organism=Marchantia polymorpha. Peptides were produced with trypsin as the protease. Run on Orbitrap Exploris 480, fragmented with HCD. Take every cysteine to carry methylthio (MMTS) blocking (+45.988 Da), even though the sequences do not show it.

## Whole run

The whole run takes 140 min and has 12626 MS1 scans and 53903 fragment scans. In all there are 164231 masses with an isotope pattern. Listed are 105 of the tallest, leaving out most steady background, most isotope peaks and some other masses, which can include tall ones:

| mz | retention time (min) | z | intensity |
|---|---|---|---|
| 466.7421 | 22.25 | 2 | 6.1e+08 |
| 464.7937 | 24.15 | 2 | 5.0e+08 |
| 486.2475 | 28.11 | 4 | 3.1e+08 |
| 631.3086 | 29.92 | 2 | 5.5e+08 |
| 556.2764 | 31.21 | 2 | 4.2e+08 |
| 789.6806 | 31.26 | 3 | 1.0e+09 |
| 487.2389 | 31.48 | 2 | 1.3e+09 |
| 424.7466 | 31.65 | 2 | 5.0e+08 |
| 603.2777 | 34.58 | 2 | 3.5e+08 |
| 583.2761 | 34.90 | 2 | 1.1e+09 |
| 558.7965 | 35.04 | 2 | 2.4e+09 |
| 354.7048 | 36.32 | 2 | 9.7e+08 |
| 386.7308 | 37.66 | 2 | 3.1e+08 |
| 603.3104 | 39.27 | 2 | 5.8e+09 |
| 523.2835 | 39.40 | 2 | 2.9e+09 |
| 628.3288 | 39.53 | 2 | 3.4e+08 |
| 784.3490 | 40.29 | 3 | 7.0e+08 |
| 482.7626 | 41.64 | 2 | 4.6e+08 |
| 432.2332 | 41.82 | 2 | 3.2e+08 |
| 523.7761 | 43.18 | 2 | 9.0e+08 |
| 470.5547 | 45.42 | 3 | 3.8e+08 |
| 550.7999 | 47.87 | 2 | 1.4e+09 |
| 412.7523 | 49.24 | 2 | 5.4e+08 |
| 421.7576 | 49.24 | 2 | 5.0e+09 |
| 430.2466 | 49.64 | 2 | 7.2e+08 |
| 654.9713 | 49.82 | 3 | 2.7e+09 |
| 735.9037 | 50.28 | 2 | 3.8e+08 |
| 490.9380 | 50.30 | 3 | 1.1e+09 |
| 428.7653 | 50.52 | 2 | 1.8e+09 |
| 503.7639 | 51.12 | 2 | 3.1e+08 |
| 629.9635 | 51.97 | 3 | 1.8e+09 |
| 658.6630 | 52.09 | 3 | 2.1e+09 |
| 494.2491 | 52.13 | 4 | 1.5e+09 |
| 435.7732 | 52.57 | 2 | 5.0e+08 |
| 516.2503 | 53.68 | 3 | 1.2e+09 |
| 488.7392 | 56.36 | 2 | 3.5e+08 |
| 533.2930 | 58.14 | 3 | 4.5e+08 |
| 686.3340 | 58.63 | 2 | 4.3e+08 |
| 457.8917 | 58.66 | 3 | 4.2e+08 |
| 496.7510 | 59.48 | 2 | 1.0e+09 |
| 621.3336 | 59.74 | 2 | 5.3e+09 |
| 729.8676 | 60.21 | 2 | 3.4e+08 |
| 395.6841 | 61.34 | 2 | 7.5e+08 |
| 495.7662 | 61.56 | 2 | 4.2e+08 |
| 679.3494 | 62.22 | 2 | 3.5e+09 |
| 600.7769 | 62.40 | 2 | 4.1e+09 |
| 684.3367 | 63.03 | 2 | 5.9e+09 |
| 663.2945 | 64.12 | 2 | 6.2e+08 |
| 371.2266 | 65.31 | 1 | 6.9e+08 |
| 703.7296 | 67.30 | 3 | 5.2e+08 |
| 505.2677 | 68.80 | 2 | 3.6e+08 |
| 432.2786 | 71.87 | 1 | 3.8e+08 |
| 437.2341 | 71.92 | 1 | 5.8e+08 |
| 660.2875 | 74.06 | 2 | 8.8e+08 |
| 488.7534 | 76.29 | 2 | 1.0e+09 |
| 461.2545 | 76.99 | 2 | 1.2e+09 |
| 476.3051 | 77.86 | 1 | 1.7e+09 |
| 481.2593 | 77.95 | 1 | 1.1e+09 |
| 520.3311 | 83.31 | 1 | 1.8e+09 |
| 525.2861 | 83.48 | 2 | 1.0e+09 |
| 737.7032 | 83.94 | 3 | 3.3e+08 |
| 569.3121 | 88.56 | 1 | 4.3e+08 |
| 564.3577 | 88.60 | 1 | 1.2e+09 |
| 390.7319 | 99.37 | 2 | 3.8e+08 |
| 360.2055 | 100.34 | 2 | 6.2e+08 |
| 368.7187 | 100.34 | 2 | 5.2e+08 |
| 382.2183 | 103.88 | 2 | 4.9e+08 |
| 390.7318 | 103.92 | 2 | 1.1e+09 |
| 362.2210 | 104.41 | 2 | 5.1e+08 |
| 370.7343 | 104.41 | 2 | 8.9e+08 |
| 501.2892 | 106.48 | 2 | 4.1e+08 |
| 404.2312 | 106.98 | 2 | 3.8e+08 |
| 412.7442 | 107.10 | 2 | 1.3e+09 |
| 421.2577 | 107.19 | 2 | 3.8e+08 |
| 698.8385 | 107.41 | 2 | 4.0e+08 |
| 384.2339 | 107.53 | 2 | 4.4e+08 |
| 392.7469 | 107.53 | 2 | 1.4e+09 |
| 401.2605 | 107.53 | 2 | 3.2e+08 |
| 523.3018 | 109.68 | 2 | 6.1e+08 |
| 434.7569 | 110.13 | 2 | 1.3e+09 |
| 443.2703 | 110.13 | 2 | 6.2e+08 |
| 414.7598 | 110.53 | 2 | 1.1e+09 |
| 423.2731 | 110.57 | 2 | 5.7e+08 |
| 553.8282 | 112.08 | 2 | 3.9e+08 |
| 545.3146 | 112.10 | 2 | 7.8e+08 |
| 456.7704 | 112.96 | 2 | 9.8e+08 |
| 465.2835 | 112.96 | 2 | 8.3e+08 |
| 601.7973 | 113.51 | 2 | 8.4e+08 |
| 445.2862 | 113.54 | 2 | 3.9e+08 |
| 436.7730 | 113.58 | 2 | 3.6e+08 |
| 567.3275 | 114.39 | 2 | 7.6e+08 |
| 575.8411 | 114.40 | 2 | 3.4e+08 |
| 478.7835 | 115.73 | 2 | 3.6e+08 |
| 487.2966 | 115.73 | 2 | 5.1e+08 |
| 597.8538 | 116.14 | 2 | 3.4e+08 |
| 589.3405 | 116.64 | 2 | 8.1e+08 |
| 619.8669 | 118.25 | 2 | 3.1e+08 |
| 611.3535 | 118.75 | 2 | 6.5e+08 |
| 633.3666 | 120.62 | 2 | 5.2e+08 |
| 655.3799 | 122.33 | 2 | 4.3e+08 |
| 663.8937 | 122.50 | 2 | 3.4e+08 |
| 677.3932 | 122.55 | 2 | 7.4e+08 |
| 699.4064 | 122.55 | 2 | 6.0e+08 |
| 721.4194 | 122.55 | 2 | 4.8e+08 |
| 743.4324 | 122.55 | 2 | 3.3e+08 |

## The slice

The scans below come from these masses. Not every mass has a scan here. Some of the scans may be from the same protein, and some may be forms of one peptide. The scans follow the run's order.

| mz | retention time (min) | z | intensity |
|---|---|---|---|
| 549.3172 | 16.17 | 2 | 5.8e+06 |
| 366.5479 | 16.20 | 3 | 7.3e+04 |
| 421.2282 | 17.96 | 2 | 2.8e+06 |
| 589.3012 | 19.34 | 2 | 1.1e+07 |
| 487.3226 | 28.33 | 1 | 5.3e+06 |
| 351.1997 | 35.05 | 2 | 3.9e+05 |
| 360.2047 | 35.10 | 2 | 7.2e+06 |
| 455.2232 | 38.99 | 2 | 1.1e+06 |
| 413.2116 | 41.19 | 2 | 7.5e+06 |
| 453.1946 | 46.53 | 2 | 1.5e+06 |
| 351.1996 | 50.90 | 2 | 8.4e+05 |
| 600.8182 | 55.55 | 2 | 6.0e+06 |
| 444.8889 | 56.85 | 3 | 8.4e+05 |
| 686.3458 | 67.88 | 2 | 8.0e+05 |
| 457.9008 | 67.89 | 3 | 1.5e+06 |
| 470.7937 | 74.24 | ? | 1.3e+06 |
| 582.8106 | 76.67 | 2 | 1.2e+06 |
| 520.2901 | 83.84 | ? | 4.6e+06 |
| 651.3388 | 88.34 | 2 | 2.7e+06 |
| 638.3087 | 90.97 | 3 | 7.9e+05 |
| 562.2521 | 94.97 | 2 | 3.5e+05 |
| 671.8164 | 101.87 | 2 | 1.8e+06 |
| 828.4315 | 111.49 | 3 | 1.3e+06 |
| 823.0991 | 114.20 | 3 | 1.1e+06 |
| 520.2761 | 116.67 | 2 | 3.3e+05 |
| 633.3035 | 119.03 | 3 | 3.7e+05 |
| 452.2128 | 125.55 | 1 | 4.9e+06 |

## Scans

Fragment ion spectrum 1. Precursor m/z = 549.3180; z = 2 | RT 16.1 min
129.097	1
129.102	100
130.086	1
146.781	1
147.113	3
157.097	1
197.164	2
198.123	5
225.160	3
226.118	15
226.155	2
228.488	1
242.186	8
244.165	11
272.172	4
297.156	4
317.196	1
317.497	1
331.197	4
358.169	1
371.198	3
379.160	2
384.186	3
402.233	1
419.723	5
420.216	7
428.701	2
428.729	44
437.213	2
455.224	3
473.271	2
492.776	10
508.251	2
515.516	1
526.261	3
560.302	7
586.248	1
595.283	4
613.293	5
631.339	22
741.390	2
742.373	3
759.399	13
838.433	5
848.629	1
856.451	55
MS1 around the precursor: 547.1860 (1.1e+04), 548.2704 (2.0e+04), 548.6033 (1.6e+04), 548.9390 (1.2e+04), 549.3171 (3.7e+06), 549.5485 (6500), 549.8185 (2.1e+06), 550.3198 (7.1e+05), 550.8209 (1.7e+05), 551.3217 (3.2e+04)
Ion assignments: {"147.113": "y1 +K", "244.165": "y2 +P", "331.197": "y3 +S", "402.233": "y4 +A", "473.271": "y5 +A", "560.302": "y6 +S", "631.339": "y7 +A", "759.399": "y8 +Q", "856.451": "y9 +P", "428.729": "y9(2+)", "492.776": "y10(2+) +K", "242.186": "b2 +LK", "129.102": "y1-18", "130.086": "y1-17", "226.155": "y2-18", "741.390": "y8-18", "742.373": "y8-17", "371.198": "y8-18(2+)", "838.433": "y9-18", "419.723": "y9-18(2+)", "420.216": "y9-17(2+)", "225.160": "b2-17", "198.123": "internal-PQ-28", "226.118": "internal-PQ", "297.156": "internal-PQA", "358.169": "internal-QASA", "384.186": "internal-PQAS", "455.224": "internal-PQASA", "526.261": "internal-PQASAA"}
ID: LKPQASAASPK
Estimated confidence: very high
Source protein: Uncharacterized protein (AXG93_1054s1230, A0A176WMH4)

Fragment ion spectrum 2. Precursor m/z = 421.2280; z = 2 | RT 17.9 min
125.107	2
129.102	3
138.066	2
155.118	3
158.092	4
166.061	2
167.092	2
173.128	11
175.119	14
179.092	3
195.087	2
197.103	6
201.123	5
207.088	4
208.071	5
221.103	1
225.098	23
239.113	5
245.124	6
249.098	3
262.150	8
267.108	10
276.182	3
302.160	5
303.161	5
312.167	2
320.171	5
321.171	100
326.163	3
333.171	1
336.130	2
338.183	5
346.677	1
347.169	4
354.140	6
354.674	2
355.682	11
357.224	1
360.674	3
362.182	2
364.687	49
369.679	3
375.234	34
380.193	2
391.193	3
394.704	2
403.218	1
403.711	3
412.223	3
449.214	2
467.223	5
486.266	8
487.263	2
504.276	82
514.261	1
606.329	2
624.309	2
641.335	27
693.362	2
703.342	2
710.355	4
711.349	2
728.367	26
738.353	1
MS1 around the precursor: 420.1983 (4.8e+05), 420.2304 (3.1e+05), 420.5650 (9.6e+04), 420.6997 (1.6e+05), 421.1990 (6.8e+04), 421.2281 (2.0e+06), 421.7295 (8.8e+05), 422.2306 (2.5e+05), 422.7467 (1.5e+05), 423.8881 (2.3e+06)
Ion assignments: {"175.119": "y1 +R", "262.150": "y2 +S", "375.234": "y3 +L", "504.276": "y4 +E", "641.335": "y5 +H", "321.171": "y5(2+)", "728.367": "y6 +S", "364.687": "y6(2+)", "201.123": "b2 +LS", "338.183": "b3 +H", "467.223": "b4 +E", "158.092": "y1-17", "245.124": "y2-17", "357.224": "y3-18", "486.266": "y4-18", "624.309": "y5-17", "312.167": "y5-18(2+)", "710.355": "y6-18", "355.682": "y6-18(2+)", "320.171": "b3-18", "449.214": "b4-18", "173.128": "a2", "412.223": "prec-18(2+)", "197.103": "internal-SH-28", "207.088": "internal-SH-18", "225.098": "internal-SH", "239.113": "internal-HE-28", "249.098": "internal-HE-18", "267.108": "internal-HE", "336.130": "internal-SHE-18", "354.140": "internal-SHE", "362.182": "internal-HEL-18", "380.193": "internal-HEL"}
ID: LSHELSR
Estimated confidence: very high
Source protein: Uncharacterized protein (AXG93_1054s1230, A0A176WMH4)

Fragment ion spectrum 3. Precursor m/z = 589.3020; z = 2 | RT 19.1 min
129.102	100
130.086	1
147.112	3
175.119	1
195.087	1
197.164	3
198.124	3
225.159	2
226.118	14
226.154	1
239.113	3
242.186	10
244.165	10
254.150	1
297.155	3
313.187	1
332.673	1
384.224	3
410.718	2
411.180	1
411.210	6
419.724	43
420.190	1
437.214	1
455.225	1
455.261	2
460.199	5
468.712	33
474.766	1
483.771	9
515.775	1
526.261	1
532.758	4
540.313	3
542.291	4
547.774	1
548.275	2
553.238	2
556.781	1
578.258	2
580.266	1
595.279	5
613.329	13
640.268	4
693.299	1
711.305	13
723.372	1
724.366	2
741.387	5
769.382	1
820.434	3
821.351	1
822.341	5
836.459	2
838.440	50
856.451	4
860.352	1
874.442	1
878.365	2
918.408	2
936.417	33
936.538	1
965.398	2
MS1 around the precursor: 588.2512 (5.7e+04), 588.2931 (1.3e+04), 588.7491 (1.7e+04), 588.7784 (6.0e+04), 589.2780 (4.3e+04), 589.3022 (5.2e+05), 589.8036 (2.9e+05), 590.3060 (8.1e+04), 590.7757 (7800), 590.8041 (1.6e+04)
Against scan 1, the neutral mass is about 79.97 Da heavier. The peaks in common include that scan's b2, y1 and y2. Shifted by that mass, divided by the ion's charge: scan 1's y5 to 553.238, y6 to 640.268, y7 to 711.305, y9 to 936.417, y9(2+) to 468.712.
Ion assignments: {"147.112": "y1 +K", "244.165": "y2 +P", "553.238": "y5 +AAS(ph)", "640.268": "y6 +S", "711.305": "y7 +A", "420.190": "y8(2+) +Q", "936.417": "y9 +P", "468.712": "y9(2+)", "532.758": "y10(2+) +K", "242.186": "b2 +LK", "313.187": "b6(2+)", "384.224": "b8(2+) +AA", "129.102": "y1-18", "130.086": "y1-17", "226.154": "y2-18", "455.261": "y5-98", "542.291": "y6-98", "613.329": "y7-98", "693.299": "y7-18", "741.387": "y8-98", "821.351": "y8-18", "822.341": "y8-17", "411.180": "y8-18(2+)", "838.440": "y9-98", "918.408": "y9-18", "419.724": "y9-98(2+)", "460.199": "y9-17(2+)", "483.771": "y10-98(2+)", "225.159": "b2-17", "836.459": "b9-98", "540.313": "prec-98(2+)", "198.124": "internal-PQ-28", "226.118": "internal-PQ", "297.155": "internal-PQA", "455.225": "internal-PQASA", "526.261": "internal-PQASAA"}
ID: LKPQASAAS(ph)PK
Estimated confidence: moderate
Source protein: Uncharacterized protein (AXG93_1054s1230, A0A176WMH4), if the peptide is right

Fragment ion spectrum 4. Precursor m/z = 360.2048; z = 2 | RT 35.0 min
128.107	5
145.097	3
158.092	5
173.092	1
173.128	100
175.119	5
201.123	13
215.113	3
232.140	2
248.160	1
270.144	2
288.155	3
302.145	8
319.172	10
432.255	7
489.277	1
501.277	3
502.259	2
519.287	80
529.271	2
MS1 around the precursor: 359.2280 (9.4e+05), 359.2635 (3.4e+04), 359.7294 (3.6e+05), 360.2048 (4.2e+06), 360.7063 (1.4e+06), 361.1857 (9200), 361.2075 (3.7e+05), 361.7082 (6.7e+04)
Ion assignments: {"175.119": "y1 +R", "232.140": "y2 +G", "319.172": "y3 +S", "432.255": "y4 +L", "519.287": "y5 +S", "201.123": "b2 +SI", "288.155": "b3 +S", "158.092": "y1-17", "215.113": "y2-17", "302.145": "y3-17", "501.277": "y5-18", "502.259": "y5-17", "270.144": "b3-18", "173.128": "a2"}
ID: SISLSGR
Estimated confidence: high
Source protein: Uncharacterized protein (AXG93_1054s1230, A0A176WMH4)

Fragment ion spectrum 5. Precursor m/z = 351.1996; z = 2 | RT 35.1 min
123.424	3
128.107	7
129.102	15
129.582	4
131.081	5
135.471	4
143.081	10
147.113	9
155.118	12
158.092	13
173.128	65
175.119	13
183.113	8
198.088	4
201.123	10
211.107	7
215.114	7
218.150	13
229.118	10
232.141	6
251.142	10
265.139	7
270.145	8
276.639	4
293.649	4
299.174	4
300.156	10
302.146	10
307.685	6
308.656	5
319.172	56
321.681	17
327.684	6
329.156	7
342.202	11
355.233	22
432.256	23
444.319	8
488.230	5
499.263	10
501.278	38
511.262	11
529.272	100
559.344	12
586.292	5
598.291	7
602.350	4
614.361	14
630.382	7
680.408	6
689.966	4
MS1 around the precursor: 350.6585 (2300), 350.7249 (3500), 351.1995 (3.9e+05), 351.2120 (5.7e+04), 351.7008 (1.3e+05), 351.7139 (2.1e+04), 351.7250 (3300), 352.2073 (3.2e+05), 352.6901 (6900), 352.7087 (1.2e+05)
Relative to scan 4, this peptide measures about 18.01 Da lighter. Shared peaks include that scan's b2, y1, y2, y3 and y4. Shifted by that mass: scan 4's b3 to 270.145, y5 to 501.278.
Ion assignments: {"175.119": "y1 +R", "232.141": "y2 +G", "319.172": "y3 +S", "432.256": "y4 +L", "501.278": "y5 +S(-h2o)", "251.142": "y5(2+)", "614.361": "y6 +I", "307.685": "y6(2+)", "201.123": "b2 +SI", "270.145": "b3 +S(-h2o)", "158.092": "y1-17", "215.114": "y2-17", "302.146": "y3-17", "299.174": "y6-17(2+)", "183.113": "b2-18", "173.128": "a2"}
ID: SIS(-h2o)LSGR
Estimated confidence: high
Source protein: Uncharacterized protein (AXG93_1054s1230, A0A176WMH4)

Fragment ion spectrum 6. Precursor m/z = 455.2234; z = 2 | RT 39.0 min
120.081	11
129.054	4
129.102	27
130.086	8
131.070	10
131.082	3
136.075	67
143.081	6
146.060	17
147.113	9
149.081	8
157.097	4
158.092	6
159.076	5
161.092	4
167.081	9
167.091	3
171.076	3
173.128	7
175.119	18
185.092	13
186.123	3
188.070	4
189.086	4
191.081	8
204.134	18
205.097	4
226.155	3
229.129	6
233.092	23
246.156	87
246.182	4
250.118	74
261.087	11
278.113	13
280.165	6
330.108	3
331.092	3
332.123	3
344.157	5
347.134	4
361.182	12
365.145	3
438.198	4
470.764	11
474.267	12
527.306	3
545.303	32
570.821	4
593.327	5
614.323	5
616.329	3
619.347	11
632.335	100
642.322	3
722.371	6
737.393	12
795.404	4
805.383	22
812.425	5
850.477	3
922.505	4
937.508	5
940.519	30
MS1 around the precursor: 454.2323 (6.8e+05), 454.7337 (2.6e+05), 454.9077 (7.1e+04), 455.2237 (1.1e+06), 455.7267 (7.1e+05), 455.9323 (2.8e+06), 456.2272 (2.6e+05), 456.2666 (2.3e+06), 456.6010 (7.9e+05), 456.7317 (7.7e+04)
Ion assignments: {"175.119": "y1 +R", "246.156": "y2 +A", "361.182": "y3 +D", "474.267": "y4 +L", "545.303": "y5 +A", "632.335": "y6 +S", "795.404": "y7 +Y", "278.113": "b2 +NY", "365.145": "b3 +S", "158.092": "y1-17", "229.129": "y2-17", "344.157": "y3-17", "614.323": "y6-18", "261.087": "b2-17", "347.134": "b3-18", "250.118": "a2", "131.082": "internal-SA-28", "159.076": "internal-SA", "136.075": "imm Y"}
ID: NYSALDAR
Estimated confidence: very high
Source protein: Exocyst complex component (Mp_1g07700, A0AAF6AMN4)

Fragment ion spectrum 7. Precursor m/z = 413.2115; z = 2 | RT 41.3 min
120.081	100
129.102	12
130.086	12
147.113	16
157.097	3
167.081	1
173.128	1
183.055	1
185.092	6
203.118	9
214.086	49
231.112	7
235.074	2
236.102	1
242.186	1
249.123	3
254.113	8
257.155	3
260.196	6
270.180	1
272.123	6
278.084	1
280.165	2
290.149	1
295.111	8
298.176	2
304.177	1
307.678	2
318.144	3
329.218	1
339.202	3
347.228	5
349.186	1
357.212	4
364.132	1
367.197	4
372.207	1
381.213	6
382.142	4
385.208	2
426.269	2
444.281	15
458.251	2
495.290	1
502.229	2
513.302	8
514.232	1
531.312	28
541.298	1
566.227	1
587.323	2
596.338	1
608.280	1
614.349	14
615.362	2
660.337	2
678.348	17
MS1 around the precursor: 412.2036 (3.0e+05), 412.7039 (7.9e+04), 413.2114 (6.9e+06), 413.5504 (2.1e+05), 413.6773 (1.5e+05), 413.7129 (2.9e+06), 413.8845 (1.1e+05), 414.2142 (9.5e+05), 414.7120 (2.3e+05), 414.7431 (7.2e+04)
Ion assignments: {"147.113": "y1 +K", "260.196": "y2 +I", "347.228": "y3 +S", "444.281": "y4 +P", "531.312": "y5 +S", "678.348": "y6 +M(ox)", "295.111": "b2 +FM(ox)", "382.142": "b3 +S", "566.227": "b5 +PS", "129.102": "y1-18", "130.086": "y1-17", "242.186": "y2-18", "329.218": "y3-18", "426.269": "y4-18", "513.302": "y5-18", "257.155": "y5-18(2+)", "614.349": "y6-64", "660.337": "y6-18", "231.112": "b2-64", "318.144": "b3-64", "364.132": "b3-18", "502.229": "b5-64", "381.213": "prec-64(2+)", "157.097": "internal-SP-28", "167.081": "internal-SP-18", "185.092": "internal-SP", "235.074": "internal-M(ox)S", "254.113": "internal-SPS-18", "272.123": "internal-SPS", "280.165": "internal-PSI-18", "298.176": "internal-PSI", "385.208": "internal-SPSI", "120.081": "imm F"}
ID: FM(ox)SPSIK
Estimated confidence: very high
Source protein: Uncharacterized protein (AXG93_1054s1230, A0A176WMH4)

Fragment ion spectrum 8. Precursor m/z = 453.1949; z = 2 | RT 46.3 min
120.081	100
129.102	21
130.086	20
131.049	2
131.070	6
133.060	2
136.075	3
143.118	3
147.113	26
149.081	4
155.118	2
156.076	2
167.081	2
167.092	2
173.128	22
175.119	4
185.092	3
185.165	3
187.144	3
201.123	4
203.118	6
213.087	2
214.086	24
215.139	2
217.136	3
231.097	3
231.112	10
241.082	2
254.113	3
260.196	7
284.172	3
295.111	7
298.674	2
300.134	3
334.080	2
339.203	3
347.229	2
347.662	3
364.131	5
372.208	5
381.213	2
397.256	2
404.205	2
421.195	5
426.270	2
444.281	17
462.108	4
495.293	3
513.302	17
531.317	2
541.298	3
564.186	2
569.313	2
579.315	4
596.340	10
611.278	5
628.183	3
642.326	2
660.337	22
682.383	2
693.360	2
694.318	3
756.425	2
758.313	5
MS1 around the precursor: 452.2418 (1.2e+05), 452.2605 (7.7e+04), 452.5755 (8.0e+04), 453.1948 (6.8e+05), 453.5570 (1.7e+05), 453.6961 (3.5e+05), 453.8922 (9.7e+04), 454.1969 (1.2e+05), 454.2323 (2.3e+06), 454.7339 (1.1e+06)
Against scan 7, the neutral mass is about 79.97 Da heavier. Shared peaks include scan 7's b2, y1, y2, y3 and y4. Shifted by that mass: that scan's b3 to 462.108, y5 to 611.278, y6 to 758.313.
Ion assignments: {"147.113": "y1 +K", "260.196": "y2 +I", "347.229": "y3 +S", "444.281": "y4 +P", "611.278": "y5 +S(ph)", "758.313": "y6 +M(ox)", "295.111": "b2 +FM(ox)", "462.108": "b3 +S(ph)", "129.102": "y1-18", "130.086": "y1-17", "426.270": "y4-18", "513.302": "y5-98", "660.337": "y6-98", "694.318": "y6-64", "231.112": "b2-64", "364.131": "b3-98", "628.183": "b5-18", "404.205": "prec-98(2+)", "421.195": "prec-64(2+)", "167.081": "internal-PS-18", "173.128": "internal-SI-28", "185.092": "internal-PS", "201.123": "internal-SI", "120.081": "imm F"}
ID: FM(ox)S(ph)PSIK
Estimated confidence: very high
Source protein: Uncharacterized protein (AXG93_1054s1230, A0A176WMH4)

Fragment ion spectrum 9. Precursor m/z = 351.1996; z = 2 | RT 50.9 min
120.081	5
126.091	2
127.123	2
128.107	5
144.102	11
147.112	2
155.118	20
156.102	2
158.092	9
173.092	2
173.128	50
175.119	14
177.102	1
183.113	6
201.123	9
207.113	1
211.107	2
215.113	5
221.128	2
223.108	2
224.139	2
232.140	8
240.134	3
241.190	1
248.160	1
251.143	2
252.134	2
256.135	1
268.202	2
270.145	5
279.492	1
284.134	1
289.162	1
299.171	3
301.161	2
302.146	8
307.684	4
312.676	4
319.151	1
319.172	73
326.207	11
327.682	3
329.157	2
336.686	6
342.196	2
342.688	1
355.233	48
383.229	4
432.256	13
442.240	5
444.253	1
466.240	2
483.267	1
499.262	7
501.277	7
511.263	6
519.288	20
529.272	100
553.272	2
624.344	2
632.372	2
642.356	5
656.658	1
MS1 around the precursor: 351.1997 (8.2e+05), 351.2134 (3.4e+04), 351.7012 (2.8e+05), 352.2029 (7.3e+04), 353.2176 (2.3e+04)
Same precursor as scan 5, but 16 min later. A modification may sit on another residue here, which would move the fragments between the two sites. The peaks in common include that scan's b3, y1, y2, y3 and y4.
Ion assignments: {"175.119": "y1 +R", "232.140": "y2 +G", "319.172": "y3 +S", "432.256": "y4 +L", "519.288": "y5 +S", "632.372": "y6 +I", "183.113": "b2 +S(-h2o)I", "270.145": "b3 +S", "383.229": "b4 +L", "158.092": "y1-17", "215.113": "y2-17", "301.161": "y3-18", "302.146": "y3-17", "501.277": "y5-18", "251.143": "y5-18(2+)", "307.684": "y6-18(2+)", "252.134": "b3-18", "155.118": "a2", "355.233": "a4", "342.196": "prec-18(2+)", "342.688": "prec-17(2+)"}
ID: S(-h2o)ISLSGR
Estimated confidence: low
Also possible: SIS(-h2o)LSGR (very low)
Localization is not certain.
Source protein: Uncharacterized protein (AXG93_1054s1230, A0A176WMH4)

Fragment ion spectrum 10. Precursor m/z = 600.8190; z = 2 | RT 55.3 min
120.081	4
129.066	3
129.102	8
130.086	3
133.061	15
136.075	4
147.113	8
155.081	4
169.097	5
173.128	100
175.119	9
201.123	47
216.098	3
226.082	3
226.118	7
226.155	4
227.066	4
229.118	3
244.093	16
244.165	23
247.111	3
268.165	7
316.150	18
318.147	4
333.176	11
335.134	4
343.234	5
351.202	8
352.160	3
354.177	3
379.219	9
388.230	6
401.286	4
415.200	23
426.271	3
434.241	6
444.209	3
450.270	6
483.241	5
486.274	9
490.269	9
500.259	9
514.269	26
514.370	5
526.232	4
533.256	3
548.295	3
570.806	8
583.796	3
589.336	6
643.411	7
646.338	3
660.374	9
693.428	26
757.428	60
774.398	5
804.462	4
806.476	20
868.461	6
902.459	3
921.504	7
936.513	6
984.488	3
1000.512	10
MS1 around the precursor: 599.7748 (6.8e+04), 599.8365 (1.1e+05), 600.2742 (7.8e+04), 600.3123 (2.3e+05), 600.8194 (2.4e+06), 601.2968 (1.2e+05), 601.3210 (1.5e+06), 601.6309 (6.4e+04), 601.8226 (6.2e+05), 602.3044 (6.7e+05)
Ion assignments: {"147.113": "y1 +K", "244.165": "y2 +P", "343.234": "y3 +V", "490.269": "y4 +M(ox)", "589.336": "y5 +V", "660.374": "y6 +A", "757.428": "y7 +P", "379.219": "y7(2+)", "1000.512": "y9 +DQ", "201.123": "b2 +SL", "316.150": "b3 +D", "444.209": "b4 +Q", "129.102": "y1-18", "130.086": "y1-17", "226.155": "y2-18", "426.271": "y4-64", "693.428": "y7-64", "868.461": "y8-17", "936.513": "y9-64", "548.295": "y10-18(2+)", "173.128": "a2", "169.097": "internal-PA", "216.098": "internal-DQ-28", "226.118": "internal-QP", "229.118": "internal-LD", "244.093": "internal-DQ", "247.111": "internal-VM(ox)", "268.165": "internal-PAV", "318.147": "internal-AVM(ox)", "415.200": "internal-PAVM(ox)", "514.269": "internal-PAVM(ox)V"}
ID: SLDQPAVM(ox)VPK
Estimated confidence: very high
Source protein: Uncharacterized protein (AXG93_1054s1230, A0A176WMH4)

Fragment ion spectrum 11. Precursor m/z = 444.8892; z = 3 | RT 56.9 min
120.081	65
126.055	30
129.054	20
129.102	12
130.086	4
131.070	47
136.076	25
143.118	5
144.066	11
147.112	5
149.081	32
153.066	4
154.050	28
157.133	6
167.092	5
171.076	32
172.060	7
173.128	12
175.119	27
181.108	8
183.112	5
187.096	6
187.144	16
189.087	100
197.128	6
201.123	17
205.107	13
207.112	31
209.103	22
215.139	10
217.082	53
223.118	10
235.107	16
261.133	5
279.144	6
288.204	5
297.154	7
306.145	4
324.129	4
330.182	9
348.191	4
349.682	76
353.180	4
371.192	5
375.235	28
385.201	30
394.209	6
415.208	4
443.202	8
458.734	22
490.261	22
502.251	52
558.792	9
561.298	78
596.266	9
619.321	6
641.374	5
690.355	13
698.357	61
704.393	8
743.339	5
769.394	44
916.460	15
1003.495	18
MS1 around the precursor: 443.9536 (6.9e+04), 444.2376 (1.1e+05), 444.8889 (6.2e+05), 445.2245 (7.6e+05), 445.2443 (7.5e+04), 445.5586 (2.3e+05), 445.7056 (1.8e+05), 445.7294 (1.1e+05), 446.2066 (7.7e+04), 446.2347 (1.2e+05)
Ion assignments: {"175.119": "y1 +R", "288.204": "y2 +L", "375.235": "y3 +S", "490.261": "y4 +D", "561.298": "y5 +A", "698.357": "y6 +H", "349.682": "y6(2+)", "769.394": "y7 +A", "385.201": "y7(2+)", "916.460": "y8 +F", "458.734": "y8(2+)", "1003.495": "y9 +S", "502.251": "y9(2+)", "558.792": "y10(2+) +I", "217.082": "b2 +SE", "189.087": "a2", "173.128": "internal-IS-28", "181.108": "internal-AH-28", "183.112": "internal-IS-18", "201.123": "internal-IS", "207.112": "internal-SF-28", "209.103": "internal-AH", "235.107": "internal-SF", "306.145": "internal-SFA", "324.129": "internal-HAD", "330.182": "internal-ISF-18", "348.191": "internal-ISF", "443.202": "internal-SFAH", "120.081": "imm F"}
ID: SEISFAHADSLR
Estimated confidence: very high
Source protein: Uncharacterized protein (AXG93_1054s1230, A0A176WMH4)

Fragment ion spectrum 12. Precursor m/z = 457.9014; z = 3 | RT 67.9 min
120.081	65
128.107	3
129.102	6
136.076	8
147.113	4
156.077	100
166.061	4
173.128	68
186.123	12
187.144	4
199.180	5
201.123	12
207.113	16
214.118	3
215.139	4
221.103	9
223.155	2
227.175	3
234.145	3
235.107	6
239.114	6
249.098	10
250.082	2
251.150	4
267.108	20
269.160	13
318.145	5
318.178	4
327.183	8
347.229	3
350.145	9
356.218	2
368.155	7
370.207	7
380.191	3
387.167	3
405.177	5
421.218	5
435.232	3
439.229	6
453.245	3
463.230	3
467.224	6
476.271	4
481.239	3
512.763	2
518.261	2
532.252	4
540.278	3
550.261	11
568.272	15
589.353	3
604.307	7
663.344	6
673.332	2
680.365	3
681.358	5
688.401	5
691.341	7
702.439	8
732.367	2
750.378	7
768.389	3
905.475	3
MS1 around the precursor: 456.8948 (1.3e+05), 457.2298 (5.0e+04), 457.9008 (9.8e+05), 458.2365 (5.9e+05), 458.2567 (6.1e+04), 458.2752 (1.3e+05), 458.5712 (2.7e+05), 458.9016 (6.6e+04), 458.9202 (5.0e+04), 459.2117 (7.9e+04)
Ion assignments: {"156.077": "y1 +H", "269.160": "y2 +I", "370.207": "y3 +T", "604.307": "y5 +FS", "691.341": "y6 +S", "905.475": "y8 +TL", "201.123": "b2 +SL", "467.224": "b4 +EH", "568.272": "b5 +T", "681.358": "b6 +L", "768.389": "b7 +S", "251.150": "y2-18", "439.229": "y4-18", "673.332": "y6-18", "512.763": "y9-18(2+)", "550.261": "b5-18", "663.344": "b6-18", "750.378": "b7-18", "173.128": "a2", "540.278": "a5", "187.144": "internal-TL-28", "207.113": "internal-SF-28", "215.139": "internal-TL", "221.103": "internal-HT-18", "235.107": "internal-SF", "239.114": "internal-HT", "249.098": "internal-EH-18", "267.108": "internal-EH", "350.145": "internal-EHT-18", "368.155": "internal-EHT", "380.191": "internal-LEH", "481.239": "internal-LEHT", "120.081": "imm F"}
ID: SLEHTLSFSTIH
Estimated confidence: very high
Source protein: Uncharacterized protein (AXG93_1054s1230, A0A176WMH4)

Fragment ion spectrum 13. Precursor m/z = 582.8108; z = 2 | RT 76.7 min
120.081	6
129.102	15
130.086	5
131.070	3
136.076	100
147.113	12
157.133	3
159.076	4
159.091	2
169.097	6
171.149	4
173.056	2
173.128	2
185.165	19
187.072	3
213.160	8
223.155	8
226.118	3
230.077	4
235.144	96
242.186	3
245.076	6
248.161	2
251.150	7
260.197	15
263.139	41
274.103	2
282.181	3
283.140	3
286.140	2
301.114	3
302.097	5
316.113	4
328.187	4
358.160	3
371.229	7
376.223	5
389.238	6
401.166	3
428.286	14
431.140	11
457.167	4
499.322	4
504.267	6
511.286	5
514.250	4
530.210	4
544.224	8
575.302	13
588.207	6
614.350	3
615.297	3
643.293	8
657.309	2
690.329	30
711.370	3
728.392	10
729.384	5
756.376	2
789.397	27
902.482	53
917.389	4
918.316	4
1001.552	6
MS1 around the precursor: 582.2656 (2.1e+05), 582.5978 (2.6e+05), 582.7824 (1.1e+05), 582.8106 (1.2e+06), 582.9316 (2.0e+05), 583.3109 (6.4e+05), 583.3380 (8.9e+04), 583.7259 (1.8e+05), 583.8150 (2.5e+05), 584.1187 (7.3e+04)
Ion assignments: {"147.113": "y1 +K", "260.197": "y2 +L", "389.238": "y3 +E", "504.267": "y4 +D", "575.302": "y5 +A", "690.329": "y6 +D", "789.397": "y7 +V", "902.482": "y8 +L", "1001.552": "y9 +V", "263.139": "b2 +YV", "376.223": "b3 +L", "129.102": "y1-18", "130.086": "y1-17", "242.186": "y2-18", "371.229": "y3-18", "235.144": "a2", "159.076": "internal-DA-28", "185.165": "internal-VL-28", "187.072": "internal-DA", "213.160": "internal-VL", "245.076": "internal-DE", "286.140": "internal-VDA", "302.097": "internal-DAD", "316.113": "internal-ADE", "328.187": "internal-LVD", "358.160": "internal-DEL", "401.166": "internal-VDAD", "431.140": "internal-DADE", "136.076": "imm Y"}
ID: YVLVDADELK
Estimated confidence: very high
Source protein: Exocyst complex component (Mp_1g07700, A0AAF6AMN4)

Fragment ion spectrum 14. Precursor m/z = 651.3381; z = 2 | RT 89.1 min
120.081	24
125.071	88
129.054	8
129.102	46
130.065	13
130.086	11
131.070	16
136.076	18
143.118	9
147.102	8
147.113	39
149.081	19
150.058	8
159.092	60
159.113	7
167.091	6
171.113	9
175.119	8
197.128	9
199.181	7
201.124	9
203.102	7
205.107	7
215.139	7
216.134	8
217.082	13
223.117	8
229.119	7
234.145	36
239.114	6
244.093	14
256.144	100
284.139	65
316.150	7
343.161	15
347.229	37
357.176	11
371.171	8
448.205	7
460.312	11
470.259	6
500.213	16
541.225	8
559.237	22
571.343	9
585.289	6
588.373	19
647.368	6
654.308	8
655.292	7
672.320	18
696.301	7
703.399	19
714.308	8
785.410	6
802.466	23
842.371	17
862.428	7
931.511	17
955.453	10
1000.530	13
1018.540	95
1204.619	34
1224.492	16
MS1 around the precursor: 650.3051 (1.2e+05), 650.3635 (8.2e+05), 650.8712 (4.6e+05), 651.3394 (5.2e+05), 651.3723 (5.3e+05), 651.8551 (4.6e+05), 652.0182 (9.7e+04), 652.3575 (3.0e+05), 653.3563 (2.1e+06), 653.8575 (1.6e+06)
Ion assignments: {"147.113": "y1 +K", "234.145": "y2 +S", "347.229": "y3 +L", "460.312": "y4 +I", "588.373": "y5 +Q", "703.399": "y6 +D", "802.466": "y7 +V", "931.511": "y8 +E", "1018.540": "y9 +S", "1204.619": "y10 +W", "284.139": "b2 +PW", "371.171": "b3 +S", "500.213": "b4 +E", "714.308": "b6 +VD", "842.371": "b7 +Q", "955.453": "b8 +I", "129.102": "y1-18", "130.086": "y1-17", "216.134": "y2-18", "571.343": "y5-17", "1000.530": "y9-18", "696.301": "b6-18", "256.144": "a2", "201.124": "internal-LS", "217.082": "internal-SE", "229.119": "internal-EV", "244.093": "internal-DQ", "316.150": "internal-SEV", "343.161": "internal-VDQ", "357.176": "internal-DQI", "470.259": "internal-DQIL", "159.092": "imm W"}
ID: PWSEVDQILSK
Estimated confidence: very high
Source protein: Uncharacterized protein (AXG93_1054s1230, A0A176WMH4)

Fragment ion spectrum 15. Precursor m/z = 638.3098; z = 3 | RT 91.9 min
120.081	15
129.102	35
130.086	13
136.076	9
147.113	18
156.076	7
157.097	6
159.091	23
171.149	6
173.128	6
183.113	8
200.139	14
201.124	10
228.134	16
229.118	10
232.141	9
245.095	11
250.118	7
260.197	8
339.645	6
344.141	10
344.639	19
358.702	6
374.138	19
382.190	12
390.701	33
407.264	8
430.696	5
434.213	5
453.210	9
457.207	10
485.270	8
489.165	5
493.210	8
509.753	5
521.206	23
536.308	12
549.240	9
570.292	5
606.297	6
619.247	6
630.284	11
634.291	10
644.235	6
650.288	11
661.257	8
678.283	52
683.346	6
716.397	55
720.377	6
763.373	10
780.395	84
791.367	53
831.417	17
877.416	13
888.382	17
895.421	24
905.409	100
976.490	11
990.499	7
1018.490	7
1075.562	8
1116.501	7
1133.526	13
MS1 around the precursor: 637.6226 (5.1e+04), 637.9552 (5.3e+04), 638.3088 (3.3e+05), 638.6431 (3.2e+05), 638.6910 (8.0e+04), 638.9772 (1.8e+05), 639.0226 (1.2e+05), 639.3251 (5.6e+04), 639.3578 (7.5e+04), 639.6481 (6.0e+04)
Ion assignments: {"147.113": "y1 +K", "260.197": "y2 +I", "407.264": "y3 +F", "536.308": "y4 +E", "683.346": "y5 +M(ox)", "780.395": "y6 +P", "390.701": "y6(2+)", "895.421": "y7 +D", "434.213": "b3 +NYR", "549.240": "b4 +D", "678.283": "b5 +E", "339.645": "b5(2+)", "791.367": "b6 +L", "905.409": "b7 +N", "453.210": "b7(2+)", "1018.490": "b8 +I", "509.753": "b8(2+)", "1133.526": "b9 +D", "129.102": "y1-18", "130.086": "y1-17", "716.397": "y6-64", "763.373": "y6-17", "358.702": "y6-64(2+)", "382.190": "y6-17(2+)", "877.416": "y7-18", "990.499": "y8-18", "661.257": "b5-17", "888.382": "b7-17", "1116.501": "b9-17", "250.118": "a2", "650.288": "a5", "200.139": "internal-LN-28", "201.124": "internal-ID-28", "228.134": "internal-LN", "229.118": "internal-ID", "245.095": "internal-PM(ox)", "374.138": "internal-PM(ox)E", "489.165": "internal-DPM(ox)E", "521.206": "internal-PM(ox)EF", "634.291": "internal-PM(ox)EFI", "120.081": "imm F", "136.076": "imm Y"}
ID: NYRDELNIDPM(ox)EFIK
Estimated confidence: very high
Source protein: Uncharacterized protein (AXG93_1054s1230, A0A176WMH4)

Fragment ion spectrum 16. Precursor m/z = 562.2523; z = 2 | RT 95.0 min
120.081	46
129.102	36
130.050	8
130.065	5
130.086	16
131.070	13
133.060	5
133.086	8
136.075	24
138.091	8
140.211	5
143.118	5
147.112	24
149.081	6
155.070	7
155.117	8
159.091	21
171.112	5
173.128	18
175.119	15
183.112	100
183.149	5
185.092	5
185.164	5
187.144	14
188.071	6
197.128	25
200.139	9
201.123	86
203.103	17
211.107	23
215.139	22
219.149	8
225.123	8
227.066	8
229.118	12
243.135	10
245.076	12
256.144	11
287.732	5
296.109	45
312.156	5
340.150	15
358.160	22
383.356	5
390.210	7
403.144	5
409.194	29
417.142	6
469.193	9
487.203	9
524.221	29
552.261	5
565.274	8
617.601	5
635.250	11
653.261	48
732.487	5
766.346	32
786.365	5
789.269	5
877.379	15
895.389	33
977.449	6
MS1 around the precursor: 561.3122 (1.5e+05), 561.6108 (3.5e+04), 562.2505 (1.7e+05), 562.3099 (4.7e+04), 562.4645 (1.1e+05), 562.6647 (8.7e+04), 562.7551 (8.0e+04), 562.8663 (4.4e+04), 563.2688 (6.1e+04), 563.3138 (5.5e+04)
Ion assignments: {"147.112": "y1 +K", "296.109": "y2 +C", "409.194": "y3 +L", "524.221": "y4 +D", "653.261": "y5 +E", "766.346": "y6 +I", "895.389": "y7 +E", "229.118": "b2 +EV", "358.160": "b3 +E", "129.102": "y1-18", "130.086": "y1-17", "635.250": "y5-18", "877.379": "y7-18", "211.107": "b2-18", "340.150": "b3-18", "201.123": "a2", "215.139": "internal-EI-28", "225.123": "internal-EI-18", "227.066": "internal-ED-18", "243.135": "internal-EI", "245.076": "internal-ED", "487.203": "internal-EIED"}
ID: EVEIEDLCK
Estimated confidence: very high
Source protein: Exocyst complex component (Mp_1g07700, A0AAF6AMN4)

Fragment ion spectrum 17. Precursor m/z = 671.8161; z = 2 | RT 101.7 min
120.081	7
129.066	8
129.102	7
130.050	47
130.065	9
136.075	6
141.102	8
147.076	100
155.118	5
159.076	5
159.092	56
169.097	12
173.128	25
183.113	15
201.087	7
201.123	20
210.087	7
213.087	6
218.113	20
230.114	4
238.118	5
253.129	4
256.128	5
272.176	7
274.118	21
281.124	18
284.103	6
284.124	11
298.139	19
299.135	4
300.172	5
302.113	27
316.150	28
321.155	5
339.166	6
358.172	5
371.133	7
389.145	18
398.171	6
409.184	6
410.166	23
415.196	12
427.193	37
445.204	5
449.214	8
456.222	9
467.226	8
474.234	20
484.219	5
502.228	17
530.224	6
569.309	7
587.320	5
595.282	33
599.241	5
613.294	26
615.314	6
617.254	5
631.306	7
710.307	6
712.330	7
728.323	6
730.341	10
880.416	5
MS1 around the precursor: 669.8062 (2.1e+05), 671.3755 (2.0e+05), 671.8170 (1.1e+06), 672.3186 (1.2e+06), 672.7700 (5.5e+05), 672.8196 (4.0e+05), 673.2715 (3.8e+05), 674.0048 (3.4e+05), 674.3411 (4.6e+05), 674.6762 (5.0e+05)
Ion assignments: none made
ID: not identified

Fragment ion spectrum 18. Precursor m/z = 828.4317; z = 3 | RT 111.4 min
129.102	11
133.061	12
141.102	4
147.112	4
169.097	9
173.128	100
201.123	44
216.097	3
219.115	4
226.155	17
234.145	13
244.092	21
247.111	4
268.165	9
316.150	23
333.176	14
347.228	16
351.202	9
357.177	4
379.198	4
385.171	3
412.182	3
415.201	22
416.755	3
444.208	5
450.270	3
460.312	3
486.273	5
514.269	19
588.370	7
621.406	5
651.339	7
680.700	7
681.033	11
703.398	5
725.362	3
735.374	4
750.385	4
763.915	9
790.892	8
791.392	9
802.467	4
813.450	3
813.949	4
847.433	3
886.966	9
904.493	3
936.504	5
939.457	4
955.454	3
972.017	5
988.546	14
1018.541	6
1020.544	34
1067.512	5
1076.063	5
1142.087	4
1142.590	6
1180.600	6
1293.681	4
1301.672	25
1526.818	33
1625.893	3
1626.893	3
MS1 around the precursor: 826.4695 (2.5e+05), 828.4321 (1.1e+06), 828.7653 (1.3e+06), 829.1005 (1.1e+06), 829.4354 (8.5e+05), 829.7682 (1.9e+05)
Relative to scan 10, the neutral mass is about 1282.65 Da heavier. Shared peaks include scan 10's b2, b3, b4 and y1. Moved by the same mass, divided by the ion's charge: that scan's y2 to 1526.818 (y13 here), y3 to 1625.893 (y14 here), y7(2+) to 1020.544 (y18(2+) here).
Ion assignments: {"147.112": "y1 +K", "234.145": "y2 +S", "347.228": "y3 +L", "460.312": "y4 +I", "588.370": "y5 +Q", "703.398": "y6 +D", "802.467": "y7 +V", "1018.541": "y9 +SE", "1301.672": "y11 +PW", "651.339": "y11(2+)", "1526.818": "y13 +PK", "763.915": "y13(2+)", "1625.893": "y14 +V", "813.450": "y14(2+)", "886.966": "y15(2+) +M(ox)", "936.504": "y16(2+) +V", "972.017": "y17(2+) +A", "1020.544": "y18(2+) +P", "1142.087": "y20(2+) +DQ", "201.123": "b2 +SL", "316.150": "b3 +D", "444.208": "b4 +Q", "129.102": "y1-18", "988.546": "y18-64(2+)", "1076.063": "y19-17(2+)", "939.457": "b9-18", "173.128": "a2", "141.102": "internal-PA-28", "169.097": "internal-PA", "216.097": "internal-DQ-28", "219.115": "internal-VM(ox)-28", "226.155": "internal-PK", "244.092": "internal-DQ", "247.111": "internal-VM(ox)", "268.165": "internal-PAV", "357.177": "internal-LDQ", "412.182": "internal-DQPA", "415.201": "internal-PAVM(ox)", "514.269": "internal-PAVM(ox)V", "725.362": "internal-PKPWSE", "813.949": "y14(2+) M+1", "1142.590": "y20(2+) M+1", "1626.893": "y14 M+1"}
ID: SLDQPAVM(ox)VPKPWSEVDQILSK
Estimated confidence: very high
Source protein: Uncharacterized protein (AXG93_1054s1230, A0A176WMH4)

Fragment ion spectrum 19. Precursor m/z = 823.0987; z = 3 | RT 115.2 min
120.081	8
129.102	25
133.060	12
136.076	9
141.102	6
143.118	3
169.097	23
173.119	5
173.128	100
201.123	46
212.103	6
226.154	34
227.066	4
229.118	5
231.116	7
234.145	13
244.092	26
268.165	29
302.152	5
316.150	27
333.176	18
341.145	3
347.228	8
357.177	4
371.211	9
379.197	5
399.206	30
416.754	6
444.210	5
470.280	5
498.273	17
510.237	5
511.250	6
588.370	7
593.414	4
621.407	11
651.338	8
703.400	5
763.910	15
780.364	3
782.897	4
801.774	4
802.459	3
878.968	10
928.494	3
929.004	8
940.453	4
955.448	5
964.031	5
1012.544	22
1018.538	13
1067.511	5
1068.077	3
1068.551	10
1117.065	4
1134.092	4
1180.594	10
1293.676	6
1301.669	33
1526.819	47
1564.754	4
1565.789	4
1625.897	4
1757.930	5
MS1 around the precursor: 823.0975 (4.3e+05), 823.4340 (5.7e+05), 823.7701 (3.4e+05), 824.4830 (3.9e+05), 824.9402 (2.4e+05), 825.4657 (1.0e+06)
Relative to scan 18, this peptide measures about 16.00 Da lighter. The peaks in common include that scan's y6, y7, y9, y11, y11(2+), y13, y13(2+) and y14. Moved by the same mass, divided by the ion's charge: that scan's y15(2+) to 878.968, y16(2+) to 928.494, y17(2+) to 964.031, y18(2+) to 1012.544, y20(2+) to 1134.092.
Ion assignments: {"234.145": "y2 +SK", "347.228": "y3 +L", "588.370": "y5 +QI", "703.400": "y6 +D", "802.459": "y7 +V", "1018.538": "y9 +SE", "1301.669": "y11 +PW", "651.338": "y11(2+)", "1526.819": "y13 +PK", "763.910": "y13(2+)", "1625.897": "y14 +V", "878.968": "y15(2+) +M", "928.494": "y16(2+) +V", "964.031": "y17(2+) +A", "1012.544": "y18(2+) +P", "1134.092": "y20(2+) +DQ", "201.123": "b2 +SL", "316.150": "b3 +D", "444.210": "b4 +Q", "940.453": "b17(2+)", "129.102": "y1-18", "173.128": "a2", "141.102": "internal-PA-28", "169.097": "internal-PA", "226.154": "internal-PK", "229.118": "internal-LD", "231.116": "internal-VM", "244.092": "internal-DQ", "268.165": "internal-PAV", "302.152": "internal-AVM", "341.145": "internal-DQP", "357.177": "internal-LDQ", "399.206": "internal-PAVM", "498.273": "internal-PAVMV"}
ID: SLDQPAVMVPKPWSEVDQILSK
Estimated confidence: very high
Source protein: Uncharacterized protein (AXG93_1054s1230, A0A176WMH4)

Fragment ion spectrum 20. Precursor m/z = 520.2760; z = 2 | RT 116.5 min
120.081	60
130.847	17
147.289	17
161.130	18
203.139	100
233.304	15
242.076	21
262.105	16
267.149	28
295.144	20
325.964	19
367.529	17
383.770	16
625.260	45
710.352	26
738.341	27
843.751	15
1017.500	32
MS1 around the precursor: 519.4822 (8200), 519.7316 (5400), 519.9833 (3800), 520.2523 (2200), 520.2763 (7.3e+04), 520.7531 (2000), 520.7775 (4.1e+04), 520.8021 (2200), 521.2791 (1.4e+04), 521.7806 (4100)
Ion assignments: none made
ID: unassigned

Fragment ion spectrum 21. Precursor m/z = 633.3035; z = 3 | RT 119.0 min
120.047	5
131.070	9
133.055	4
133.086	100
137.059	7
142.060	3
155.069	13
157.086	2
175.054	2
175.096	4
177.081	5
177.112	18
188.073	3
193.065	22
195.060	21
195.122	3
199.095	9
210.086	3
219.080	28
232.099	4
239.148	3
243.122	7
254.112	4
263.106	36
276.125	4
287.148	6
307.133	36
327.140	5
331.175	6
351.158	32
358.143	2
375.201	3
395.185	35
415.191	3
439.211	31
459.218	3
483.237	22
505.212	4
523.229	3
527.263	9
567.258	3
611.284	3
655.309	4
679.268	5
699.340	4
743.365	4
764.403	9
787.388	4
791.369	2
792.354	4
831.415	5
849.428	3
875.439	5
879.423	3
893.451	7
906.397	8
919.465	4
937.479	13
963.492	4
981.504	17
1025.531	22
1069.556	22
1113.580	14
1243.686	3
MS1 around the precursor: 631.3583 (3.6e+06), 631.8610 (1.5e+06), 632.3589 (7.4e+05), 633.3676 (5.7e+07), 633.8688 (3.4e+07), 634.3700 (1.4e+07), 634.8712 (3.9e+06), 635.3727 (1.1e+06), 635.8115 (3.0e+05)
Ion assignments: {"764.403": "y6", "879.423": "y7 +D", "679.268": "b5", "792.354": "b6 +L", "906.397": "b7 +N"}
ID: N(deam)YRDELNIDPMEFIK
Estimated confidence: low
Source protein: Uncharacterized protein (AXG93_1054s1230, A0A176WMH4), if the peptide is right

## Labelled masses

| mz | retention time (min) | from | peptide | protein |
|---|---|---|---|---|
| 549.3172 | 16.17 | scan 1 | LKPQASAASPK | Uncharacterized protein (A0A176WMH4) |
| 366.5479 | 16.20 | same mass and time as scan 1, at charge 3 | LKPQASAASPK | Uncharacterized protein (A0A176WMH4) |
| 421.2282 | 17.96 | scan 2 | LSHELSR | Uncharacterized protein (A0A176WMH4) |
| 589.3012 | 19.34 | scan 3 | LKPQASAAS(ph)PK (uncertain) | Uncharacterized protein (A0A176WMH4), if the peptide is right |
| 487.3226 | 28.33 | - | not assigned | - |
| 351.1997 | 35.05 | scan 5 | SIS(-h2o)LSGR | Uncharacterized protein (A0A176WMH4) |
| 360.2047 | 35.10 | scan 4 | SISLSGR | Uncharacterized protein (A0A176WMH4) |
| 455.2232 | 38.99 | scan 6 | NYSALDAR | Exocyst complex component (A0AAF6AMN4) |
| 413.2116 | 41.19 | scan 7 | FM(ox)SPSIK | Uncharacterized protein (A0A176WMH4) |
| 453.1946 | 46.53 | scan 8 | FM(ox)S(ph)PSIK | Uncharacterized protein (A0A176WMH4) |
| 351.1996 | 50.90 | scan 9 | S(-h2o)ISLSGR (site uncertain) | Uncharacterized protein (A0A176WMH4) |
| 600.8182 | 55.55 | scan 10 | SLDQPAVM(ox)VPK | Uncharacterized protein (A0A176WMH4) |
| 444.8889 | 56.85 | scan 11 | SEISFAHADSLR | Uncharacterized protein (A0A176WMH4) |
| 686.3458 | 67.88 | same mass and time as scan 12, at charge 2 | SLEHTLSFSTIH | Uncharacterized protein (A0A176WMH4) |
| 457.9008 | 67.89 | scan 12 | SLEHTLSFSTIH | Uncharacterized protein (A0A176WMH4) |
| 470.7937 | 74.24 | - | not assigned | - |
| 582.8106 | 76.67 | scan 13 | YVLVDADELK | Exocyst complex component (A0AAF6AMN4) |
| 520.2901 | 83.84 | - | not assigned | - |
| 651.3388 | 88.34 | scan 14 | PWSEVDQILSK | Uncharacterized protein (A0A176WMH4) |
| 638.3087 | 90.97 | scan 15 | NYRDELNIDPM(ox)EFIK | Uncharacterized protein (A0A176WMH4) |
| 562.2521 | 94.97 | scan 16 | EVEIEDLCK | Exocyst complex component (A0AAF6AMN4) |
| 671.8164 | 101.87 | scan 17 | not assigned | - |
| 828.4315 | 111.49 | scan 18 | SLDQPAVM(ox)VPKPWSEVDQILSK | Uncharacterized protein (A0A176WMH4) |
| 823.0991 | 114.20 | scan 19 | SLDQPAVMVPKPWSEVDQILSK | Uncharacterized protein (A0A176WMH4) |
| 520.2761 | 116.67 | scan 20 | not assigned | - |
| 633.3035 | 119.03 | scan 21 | N(deam)YRDELNIDPMEFIK (uncertain) | Uncharacterized protein (A0A176WMH4), if the peptide is right |
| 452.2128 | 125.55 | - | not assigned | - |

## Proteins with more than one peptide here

- Scans 1, 2, 4, 5, 7, 8, 9, 10, 11, 12, 14, 15, 18 and 19: 10 peptides of Uncharacterized protein (AXG93_1054s1230, A0A176WMH4). These scans cover residues 74-106, 110-116, 150-171, 182-193, 236-242 and 280-291 of its 320 residues. Scans 3 and 21 may belong here too.
- Scans 6, 13 and 16: 3 peptides of Exocyst complex component (Mp_1g07700, A0AAF6AMN4). These scans cover residues 69-77, 92-101 and 747-754 of its 795 residues.